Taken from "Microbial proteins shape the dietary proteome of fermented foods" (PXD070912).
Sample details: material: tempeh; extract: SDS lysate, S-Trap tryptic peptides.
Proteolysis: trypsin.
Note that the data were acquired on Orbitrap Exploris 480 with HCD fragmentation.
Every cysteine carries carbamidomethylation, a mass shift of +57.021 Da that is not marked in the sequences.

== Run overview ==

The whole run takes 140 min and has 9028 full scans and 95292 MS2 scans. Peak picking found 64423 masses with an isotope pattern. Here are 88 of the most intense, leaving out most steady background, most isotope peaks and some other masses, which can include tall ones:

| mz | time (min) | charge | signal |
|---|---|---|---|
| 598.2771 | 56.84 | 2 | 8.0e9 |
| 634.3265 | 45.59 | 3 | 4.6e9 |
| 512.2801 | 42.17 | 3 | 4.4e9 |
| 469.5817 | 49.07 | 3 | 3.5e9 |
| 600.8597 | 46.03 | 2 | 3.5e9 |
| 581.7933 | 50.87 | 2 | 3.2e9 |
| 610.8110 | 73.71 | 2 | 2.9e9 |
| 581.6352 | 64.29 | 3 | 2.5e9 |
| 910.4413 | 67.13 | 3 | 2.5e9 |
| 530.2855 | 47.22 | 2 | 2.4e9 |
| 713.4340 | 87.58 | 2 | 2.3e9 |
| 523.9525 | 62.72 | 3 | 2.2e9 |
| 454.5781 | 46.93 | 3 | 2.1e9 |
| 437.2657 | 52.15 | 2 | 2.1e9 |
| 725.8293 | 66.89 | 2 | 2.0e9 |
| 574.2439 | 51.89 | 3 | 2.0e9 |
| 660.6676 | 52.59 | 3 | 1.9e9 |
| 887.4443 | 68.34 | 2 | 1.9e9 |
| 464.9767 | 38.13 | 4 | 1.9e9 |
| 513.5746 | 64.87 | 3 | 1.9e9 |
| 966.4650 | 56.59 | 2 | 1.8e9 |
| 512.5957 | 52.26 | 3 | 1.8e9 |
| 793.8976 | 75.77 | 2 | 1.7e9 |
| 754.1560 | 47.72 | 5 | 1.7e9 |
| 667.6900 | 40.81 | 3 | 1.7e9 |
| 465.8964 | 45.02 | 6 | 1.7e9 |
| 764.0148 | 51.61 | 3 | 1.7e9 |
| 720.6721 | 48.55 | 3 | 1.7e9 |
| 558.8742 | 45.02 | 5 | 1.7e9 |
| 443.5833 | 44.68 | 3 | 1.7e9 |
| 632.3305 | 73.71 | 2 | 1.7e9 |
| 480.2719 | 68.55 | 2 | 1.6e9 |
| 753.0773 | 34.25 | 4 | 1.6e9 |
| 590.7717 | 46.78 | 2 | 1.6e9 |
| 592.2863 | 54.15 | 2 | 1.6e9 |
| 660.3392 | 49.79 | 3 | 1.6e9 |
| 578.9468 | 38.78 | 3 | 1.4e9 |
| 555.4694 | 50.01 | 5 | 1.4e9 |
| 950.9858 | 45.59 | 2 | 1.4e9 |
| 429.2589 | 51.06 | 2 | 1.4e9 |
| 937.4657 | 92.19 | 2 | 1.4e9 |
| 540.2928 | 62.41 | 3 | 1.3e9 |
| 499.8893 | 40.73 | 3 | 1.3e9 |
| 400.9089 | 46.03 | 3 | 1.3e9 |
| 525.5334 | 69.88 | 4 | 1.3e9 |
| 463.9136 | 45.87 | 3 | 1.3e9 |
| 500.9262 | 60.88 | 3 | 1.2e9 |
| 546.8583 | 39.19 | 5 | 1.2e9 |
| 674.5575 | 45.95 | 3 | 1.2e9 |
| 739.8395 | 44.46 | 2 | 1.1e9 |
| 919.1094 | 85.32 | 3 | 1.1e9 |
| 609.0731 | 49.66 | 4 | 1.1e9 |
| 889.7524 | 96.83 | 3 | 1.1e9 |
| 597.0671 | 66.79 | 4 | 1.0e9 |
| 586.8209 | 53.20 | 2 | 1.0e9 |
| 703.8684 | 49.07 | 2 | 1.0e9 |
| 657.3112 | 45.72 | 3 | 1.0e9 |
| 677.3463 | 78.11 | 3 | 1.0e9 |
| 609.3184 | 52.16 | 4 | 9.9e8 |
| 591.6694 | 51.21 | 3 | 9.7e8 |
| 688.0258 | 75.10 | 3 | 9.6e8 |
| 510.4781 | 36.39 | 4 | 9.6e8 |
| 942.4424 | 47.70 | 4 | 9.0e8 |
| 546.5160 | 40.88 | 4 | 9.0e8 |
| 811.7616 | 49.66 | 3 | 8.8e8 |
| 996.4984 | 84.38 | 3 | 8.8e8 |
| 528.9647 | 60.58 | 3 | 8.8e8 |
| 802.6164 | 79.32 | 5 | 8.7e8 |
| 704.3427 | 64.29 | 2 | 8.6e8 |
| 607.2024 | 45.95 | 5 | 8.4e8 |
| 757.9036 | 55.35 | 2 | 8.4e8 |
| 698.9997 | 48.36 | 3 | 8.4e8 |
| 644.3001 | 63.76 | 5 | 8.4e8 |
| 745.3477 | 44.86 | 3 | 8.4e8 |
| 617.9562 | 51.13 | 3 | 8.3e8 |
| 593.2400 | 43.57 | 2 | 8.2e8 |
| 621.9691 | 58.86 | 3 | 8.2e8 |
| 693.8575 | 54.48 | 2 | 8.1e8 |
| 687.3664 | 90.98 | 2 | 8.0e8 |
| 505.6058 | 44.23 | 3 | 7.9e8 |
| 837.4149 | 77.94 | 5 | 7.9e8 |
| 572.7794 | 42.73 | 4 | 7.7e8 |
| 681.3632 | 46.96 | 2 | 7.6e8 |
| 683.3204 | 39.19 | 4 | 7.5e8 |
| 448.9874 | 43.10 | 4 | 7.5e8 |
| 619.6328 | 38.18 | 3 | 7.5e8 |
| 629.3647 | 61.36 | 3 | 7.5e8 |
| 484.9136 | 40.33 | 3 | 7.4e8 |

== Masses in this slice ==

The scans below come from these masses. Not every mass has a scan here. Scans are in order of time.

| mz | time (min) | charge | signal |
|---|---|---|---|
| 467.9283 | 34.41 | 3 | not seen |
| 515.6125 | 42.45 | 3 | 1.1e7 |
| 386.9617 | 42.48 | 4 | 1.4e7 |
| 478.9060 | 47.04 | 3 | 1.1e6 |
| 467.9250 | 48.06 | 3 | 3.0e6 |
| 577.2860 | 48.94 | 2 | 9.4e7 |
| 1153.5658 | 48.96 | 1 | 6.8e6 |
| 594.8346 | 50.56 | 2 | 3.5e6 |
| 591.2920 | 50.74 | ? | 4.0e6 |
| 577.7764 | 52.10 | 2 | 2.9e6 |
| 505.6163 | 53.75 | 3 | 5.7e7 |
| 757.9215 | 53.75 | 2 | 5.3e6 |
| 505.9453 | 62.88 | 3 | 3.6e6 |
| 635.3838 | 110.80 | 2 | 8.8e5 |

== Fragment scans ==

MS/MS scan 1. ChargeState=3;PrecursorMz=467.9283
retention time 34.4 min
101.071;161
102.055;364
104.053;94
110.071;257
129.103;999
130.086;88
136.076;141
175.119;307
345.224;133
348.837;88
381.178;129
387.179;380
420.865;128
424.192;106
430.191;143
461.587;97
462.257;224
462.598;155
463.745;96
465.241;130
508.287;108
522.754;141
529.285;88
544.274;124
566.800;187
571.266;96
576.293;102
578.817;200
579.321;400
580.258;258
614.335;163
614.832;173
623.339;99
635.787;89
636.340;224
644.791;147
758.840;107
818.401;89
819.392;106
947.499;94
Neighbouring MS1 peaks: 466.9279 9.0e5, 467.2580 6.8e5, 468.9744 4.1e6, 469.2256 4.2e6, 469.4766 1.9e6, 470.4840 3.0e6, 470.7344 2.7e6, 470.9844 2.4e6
Suggested sequence: LRERPNQYVAR (confidence 99%)
Peak annotations: 102.055 = imm(E), 175.119 = y1+, 462.257 = precursor-NH3+++, 636.340 = y5+, 578.817 = b9++, 566.800 = y9++, 614.832 = b10++ 13C, 614.335 = b10++, 101.071 = imm(Q), 136.076 = imm(Y), 345.224 = y3+, 508.287 = y4+, 529.285 = b8++

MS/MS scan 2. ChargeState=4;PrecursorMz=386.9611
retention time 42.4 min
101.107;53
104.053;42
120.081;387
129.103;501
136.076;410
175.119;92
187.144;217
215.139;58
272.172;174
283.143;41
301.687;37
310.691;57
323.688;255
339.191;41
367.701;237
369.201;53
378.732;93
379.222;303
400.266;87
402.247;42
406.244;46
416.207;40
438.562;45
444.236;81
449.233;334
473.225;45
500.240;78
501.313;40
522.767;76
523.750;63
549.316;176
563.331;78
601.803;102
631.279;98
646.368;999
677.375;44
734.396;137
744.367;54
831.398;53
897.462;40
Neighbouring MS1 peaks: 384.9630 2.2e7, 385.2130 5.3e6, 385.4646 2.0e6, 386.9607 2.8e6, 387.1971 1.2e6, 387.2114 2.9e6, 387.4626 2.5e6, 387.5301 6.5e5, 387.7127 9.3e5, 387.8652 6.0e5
Suggested sequence: TLKGTFYGNYKPR (confidence 99%)
Peak annotations: 136.076 = imm(Y), 120.081 = imm(F), 449.233 = y7++, 367.701 = y6++, 187.144 = a2+, 272.172 = y2+, 734.396 = y6+, 601.803 = y10++, 175.119 = y1+, 400.266 = y3+, 444.236 = y11+++, 563.331 = y4+, 522.767 = y8++, 215.139 = b2+, 101.107 = imm(K), 677.375 = y5+, 339.191 = y5++, 897.462 = y7+
Probable second peptide in the scan: LTNSLMMHGR (3+, m/z 387.20): 369.201 = y3+, 500.240 = y4+, 631.279 = y5+, 744.367 = y6+, 831.398 = y7+

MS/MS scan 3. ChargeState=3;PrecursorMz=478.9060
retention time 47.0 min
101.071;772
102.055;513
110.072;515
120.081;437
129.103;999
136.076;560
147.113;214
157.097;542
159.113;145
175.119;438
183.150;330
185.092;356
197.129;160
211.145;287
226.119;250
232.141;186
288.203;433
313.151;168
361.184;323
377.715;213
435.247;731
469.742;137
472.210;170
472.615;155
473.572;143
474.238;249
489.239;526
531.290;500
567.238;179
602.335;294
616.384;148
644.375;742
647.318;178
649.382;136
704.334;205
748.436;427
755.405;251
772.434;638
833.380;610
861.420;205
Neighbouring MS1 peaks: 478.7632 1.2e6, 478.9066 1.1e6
Suggested sequence: ERVFDGELQEGR (confidence 99%)
Peak annotations: 101.071 = imm(Q), 833.380 = b7+, 489.239 = y4+, 102.055 = a1+, 175.119 = y1+, 120.081 = imm(F), 361.184 = y3+, 602.335 = y5+, 704.334 = b6+, 232.141 = y2+, 647.318 = b5+, 472.210 = y4-NH3+

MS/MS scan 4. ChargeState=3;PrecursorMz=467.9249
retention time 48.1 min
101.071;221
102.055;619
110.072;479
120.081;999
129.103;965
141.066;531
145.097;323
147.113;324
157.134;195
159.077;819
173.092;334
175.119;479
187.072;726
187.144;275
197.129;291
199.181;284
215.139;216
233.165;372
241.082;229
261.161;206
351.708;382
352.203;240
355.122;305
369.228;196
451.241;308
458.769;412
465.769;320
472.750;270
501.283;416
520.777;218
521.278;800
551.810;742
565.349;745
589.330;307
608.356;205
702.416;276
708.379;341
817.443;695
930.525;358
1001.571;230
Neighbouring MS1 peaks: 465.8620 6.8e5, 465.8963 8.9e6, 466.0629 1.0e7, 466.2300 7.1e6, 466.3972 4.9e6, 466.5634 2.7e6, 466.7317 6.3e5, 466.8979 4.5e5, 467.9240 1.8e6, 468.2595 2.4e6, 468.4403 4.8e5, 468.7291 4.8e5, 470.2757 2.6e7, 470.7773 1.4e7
Suggested sequence: GEITAIDIKEGQK (confidence 99%)
Peak annotations: 129.103 = y1-H2O+, 159.077 = a2+, 551.810 = y10++, 187.072 = b2+, 817.443 = y7+, 102.055 = imm(E), 501.283 = y9++, 351.708 = y6++, 930.525 = y8+, 147.113 = y1+, 465.769 = y8++, 589.330 = y5+, 702.416 = y6+, 1001.571 = y9+, 101.071 = imm(Q), 608.356 = y11++

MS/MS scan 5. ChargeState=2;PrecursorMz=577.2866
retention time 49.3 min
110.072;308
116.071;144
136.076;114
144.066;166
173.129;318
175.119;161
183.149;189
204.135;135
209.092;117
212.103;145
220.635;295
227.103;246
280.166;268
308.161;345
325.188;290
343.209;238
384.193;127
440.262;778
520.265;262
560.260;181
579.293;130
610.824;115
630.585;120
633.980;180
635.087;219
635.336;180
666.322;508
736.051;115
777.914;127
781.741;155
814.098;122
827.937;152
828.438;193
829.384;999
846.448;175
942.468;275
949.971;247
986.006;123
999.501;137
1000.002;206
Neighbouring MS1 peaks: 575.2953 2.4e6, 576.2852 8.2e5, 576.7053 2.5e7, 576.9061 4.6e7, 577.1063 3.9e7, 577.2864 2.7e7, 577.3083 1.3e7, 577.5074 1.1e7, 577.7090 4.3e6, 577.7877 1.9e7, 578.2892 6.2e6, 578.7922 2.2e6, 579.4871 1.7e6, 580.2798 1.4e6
Suggested sequence: NPIYSNNFGK (confidence 99%)
Peak annotations: 829.384 = y7+, 666.322 = y6+, 308.161 = b3-NH3+, 325.188 = b3+, 942.468 = y8+, 520.265 = y9++, 212.103 = b2+, 204.135 = y2+, 579.293 = y5+, 136.076 = imm(Y)

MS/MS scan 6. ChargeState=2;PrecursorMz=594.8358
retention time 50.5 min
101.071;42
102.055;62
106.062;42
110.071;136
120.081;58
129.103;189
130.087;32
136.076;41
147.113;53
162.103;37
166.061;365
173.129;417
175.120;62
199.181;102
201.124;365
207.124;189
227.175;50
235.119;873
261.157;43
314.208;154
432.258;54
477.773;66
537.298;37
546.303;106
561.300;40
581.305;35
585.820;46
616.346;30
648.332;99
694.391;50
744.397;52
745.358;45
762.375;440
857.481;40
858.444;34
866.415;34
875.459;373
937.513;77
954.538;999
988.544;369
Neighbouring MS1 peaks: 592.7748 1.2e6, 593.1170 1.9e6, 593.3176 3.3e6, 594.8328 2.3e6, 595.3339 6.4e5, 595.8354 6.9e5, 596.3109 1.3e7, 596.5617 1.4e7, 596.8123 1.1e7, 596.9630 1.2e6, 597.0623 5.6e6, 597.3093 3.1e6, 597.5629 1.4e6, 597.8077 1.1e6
Suggested sequence: PHPLQQNLNK (confidence 90%)
Peak annotations: 954.538 = y8+, 235.119 = b2+, 207.124 = a2+, 129.103 = y1-H2O+, 110.071 = imm(H), 546.303 = y9++, 937.513 = y8-NH3+, 477.773 = y8++, 147.113 = y1+, 744.397 = y6+, 694.391 = internal PLQQNL, 585.820 = precursor-H2O++, 261.157 = y2+, 101.071 = imm(Q), 857.481 = y7+, 581.305 = internal PLQQN, 130.087 = y1-NH3+, 616.346 = y5+

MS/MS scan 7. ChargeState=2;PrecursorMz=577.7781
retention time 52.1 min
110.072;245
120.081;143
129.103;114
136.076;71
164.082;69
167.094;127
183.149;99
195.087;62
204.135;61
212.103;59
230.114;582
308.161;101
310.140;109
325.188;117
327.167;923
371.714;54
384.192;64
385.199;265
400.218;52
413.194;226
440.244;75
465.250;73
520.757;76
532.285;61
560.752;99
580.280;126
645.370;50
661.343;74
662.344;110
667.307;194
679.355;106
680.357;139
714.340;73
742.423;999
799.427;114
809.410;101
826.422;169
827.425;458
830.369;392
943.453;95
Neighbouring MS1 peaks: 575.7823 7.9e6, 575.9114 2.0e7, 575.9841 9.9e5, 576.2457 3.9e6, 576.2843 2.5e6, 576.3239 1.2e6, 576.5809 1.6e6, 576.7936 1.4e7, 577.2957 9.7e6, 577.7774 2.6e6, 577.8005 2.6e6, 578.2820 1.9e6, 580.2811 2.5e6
Against scan 5, the neutral mass is about 0.98 Da heavier. Recurring here: scan 5's b2+, b3+ and y2+. Shifted by that mass, divided by the ion's charge: that scan's y6+ to 667.307, y7+ to 830.369, y8+ to 943.453, y9++ to 520.757.
Suggested sequence: NPIYSN[Deamidated]NFGK (confidence 90%) / NPIYSNN[Deamidated]FGK (confidence 5%)
The doubt is over which residue is modified.
Peak annotations for the leading candidate: 830.369 = y7+, 667.307 = y6+, 120.081 = imm(F), 325.188 = b3+, 129.103 = y1-H2O+, 308.161 = b3-NH3+, 943.453 = y8+, 520.757 = y9++, 465.250 = y4+, 136.076 = imm(Y), 204.135 = y2+, 212.103 = b2+

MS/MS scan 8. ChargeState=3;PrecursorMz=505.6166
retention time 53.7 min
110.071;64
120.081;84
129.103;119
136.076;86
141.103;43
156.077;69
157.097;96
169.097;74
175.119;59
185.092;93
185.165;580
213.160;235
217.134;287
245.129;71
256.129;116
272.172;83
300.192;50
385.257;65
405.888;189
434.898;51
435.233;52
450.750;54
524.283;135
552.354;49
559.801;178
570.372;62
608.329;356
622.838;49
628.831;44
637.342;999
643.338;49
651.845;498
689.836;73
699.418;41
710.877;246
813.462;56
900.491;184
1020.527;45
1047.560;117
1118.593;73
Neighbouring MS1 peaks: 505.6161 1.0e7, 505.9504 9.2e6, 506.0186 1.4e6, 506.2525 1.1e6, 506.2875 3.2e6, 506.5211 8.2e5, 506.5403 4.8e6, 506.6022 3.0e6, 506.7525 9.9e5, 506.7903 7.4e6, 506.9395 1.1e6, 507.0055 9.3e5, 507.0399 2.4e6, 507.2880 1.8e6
Suggested sequence: LVSPAFSNEGKLPR (confidence 99%)
Peak annotations: 185.165 = a2+, 651.845 = y12++, 608.329 = y11++, 213.160 = b2+, 405.888 = y11+++, 900.491 = y8+, 559.801 = y10++, 524.283 = y9++, 1047.560 = y9+, 256.129 = internal SPA, 157.097 = internal SP-CO, 185.092 = internal SP, 120.081 = imm(F), 272.172 = y2+, 169.097 = internal PA, 1118.593 = y10+, 385.257 = y3+, 570.372 = y5+, 175.119 = y1+, 813.462 = y7+, 450.750 = y8++, 435.233 = y12+++ 13C, 434.898 = y12+++, 300.192 = b3+, 643.338 = y12-NH3++, 141.103 = internal PA-CO, 699.418 = y6+

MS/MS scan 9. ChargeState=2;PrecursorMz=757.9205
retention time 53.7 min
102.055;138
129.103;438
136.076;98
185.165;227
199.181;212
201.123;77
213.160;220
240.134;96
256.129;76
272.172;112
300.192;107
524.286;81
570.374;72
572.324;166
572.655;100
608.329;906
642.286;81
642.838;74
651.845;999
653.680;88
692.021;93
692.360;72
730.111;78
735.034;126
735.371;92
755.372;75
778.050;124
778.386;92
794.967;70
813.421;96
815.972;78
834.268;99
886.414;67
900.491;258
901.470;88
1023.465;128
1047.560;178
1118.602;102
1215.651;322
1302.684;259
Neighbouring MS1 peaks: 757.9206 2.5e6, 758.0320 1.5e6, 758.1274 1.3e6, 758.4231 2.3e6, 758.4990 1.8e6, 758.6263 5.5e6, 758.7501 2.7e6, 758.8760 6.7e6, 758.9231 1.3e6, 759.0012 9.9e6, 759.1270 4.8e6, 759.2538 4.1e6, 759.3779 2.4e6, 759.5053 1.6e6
Same neutral mass as scan 8, in a different charge state and at about the same time. Recurring here: scan 8's y2+, y5+, y8+, y9+, y9++, y10+, y11++ and y12++.
Suggested sequence: LVSPAFSNEGKLPR (confidence 99%)
Peak annotations: 651.845 = y12++, 608.329 = y11++, 1215.651 = y11+, 1302.684 = y12+, 900.491 = y8+, 185.165 = a2+, 213.160 = b2+, 1047.560 = y9+, 102.055 = imm(E), 272.172 = y2+, 300.192 = b3+, 1118.602 = y10+, 524.286 = y9++, 256.129 = internal SPA, 642.838 = y12-H2O++, 570.374 = y5+

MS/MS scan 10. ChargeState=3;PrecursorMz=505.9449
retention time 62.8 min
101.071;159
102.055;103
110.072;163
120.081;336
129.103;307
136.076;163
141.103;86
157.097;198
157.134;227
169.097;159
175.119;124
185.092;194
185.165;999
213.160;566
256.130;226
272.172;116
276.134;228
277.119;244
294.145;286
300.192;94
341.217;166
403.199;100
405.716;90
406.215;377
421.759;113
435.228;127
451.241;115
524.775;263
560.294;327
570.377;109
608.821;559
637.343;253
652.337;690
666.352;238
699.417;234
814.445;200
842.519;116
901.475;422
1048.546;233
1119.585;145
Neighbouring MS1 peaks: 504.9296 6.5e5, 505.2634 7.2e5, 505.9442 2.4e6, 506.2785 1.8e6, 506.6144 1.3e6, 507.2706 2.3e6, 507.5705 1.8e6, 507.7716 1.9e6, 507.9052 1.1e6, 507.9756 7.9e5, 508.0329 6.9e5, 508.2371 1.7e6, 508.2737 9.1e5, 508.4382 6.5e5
Relative to scan 8, this peptide measures about 0.98 Da heavier. The peaks in common include that scan's b2+, b3+, y1+, y2+, y5+ and y6+. Shifted by that mass, divided by the ion's charge: that scan's y7+ to 814.445, y8+ to 901.475, y8++ to 451.241, y9+ to 1048.546, y9++ to 524.775.
Suggested sequence: LVSPAFSN[Deamidated]EGKLPR (confidence 99%)
Peak annotations: 185.165 = a2+, 652.337 = y12++, 213.160 = b2+, 608.821 = y11++, 901.475 = y8+, 406.215 = y11+++, 120.081 = imm(F), 560.294 = y10++, 524.775 = y9++, 699.417 = y6+, 1048.546 = y9+, 256.130 = internal SPA, 814.445 = y7+, 157.097 = internal SP-CO, 185.092 = internal SP, 169.097 = internal PA, 1119.585 = y10+, 435.228 = y12+++, 175.119 = y1+, 272.172 = y2+, 451.241 = y8++, 570.377 = y5+, 102.055 = imm(E), 403.199 = internal SPAF, 300.192 = b3+, 141.103 = internal PA-CO

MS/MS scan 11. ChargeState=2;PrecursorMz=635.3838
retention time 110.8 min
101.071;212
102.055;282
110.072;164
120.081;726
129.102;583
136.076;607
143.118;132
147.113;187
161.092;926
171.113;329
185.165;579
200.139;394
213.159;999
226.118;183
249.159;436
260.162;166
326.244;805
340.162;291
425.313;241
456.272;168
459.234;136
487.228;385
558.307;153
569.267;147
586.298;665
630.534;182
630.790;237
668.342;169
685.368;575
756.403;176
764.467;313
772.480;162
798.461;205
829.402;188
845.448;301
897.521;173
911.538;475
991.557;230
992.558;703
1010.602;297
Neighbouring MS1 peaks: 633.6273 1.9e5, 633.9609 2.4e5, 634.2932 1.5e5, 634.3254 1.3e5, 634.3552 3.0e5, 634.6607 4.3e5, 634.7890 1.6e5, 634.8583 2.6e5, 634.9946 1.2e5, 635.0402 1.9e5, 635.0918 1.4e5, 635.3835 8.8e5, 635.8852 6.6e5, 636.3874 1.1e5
Suggested sequence: VLIVPQNFVVAA (confidence 99%)
Peak annotations: 213.159 = b2+, 161.092 = y2+, 326.244 = b3+, 120.081 = imm(F), 586.298 = internal PQNFV, 185.165 = a2+, 685.368 = internal PQNFVV, 911.538 = b8+, 487.228 = internal PQNF, 171.113 = internal VA, 764.467 = b7+, 845.448 = y8+, 1010.602 = b9+, 340.162 = internal PQN, 425.313 = b4+, 101.071 = imm(Q), 226.118 = internal PQ, 260.162 = y3+, 143.118 = internal VA-CO

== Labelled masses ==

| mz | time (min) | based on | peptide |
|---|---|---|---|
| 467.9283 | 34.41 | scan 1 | LRERPNQYVAR |
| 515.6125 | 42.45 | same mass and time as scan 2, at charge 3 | TLKGTFYGNYKPR |
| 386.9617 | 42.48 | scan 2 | TLKGTFYGNYKPR |
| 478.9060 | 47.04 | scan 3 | ERVFDGELQEGR |
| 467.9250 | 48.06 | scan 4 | GEITAIDIKEGQK |
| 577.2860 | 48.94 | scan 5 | NPIYSNNFGK |
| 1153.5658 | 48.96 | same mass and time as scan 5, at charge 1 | NPIYSNNFGK |
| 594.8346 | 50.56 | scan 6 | PHPLQQNLNK |
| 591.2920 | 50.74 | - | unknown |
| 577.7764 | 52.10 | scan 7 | NPIYSN[Deamidated]NFGK (site uncertain) |
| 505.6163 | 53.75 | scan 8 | LVSPAFSNEGKLPR |
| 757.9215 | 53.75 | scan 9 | LVSPAFSNEGKLPR |
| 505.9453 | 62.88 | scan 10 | LVSPAFSN[Deamidated]EGKLPR |
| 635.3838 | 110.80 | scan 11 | VLIVPQNFVVAA |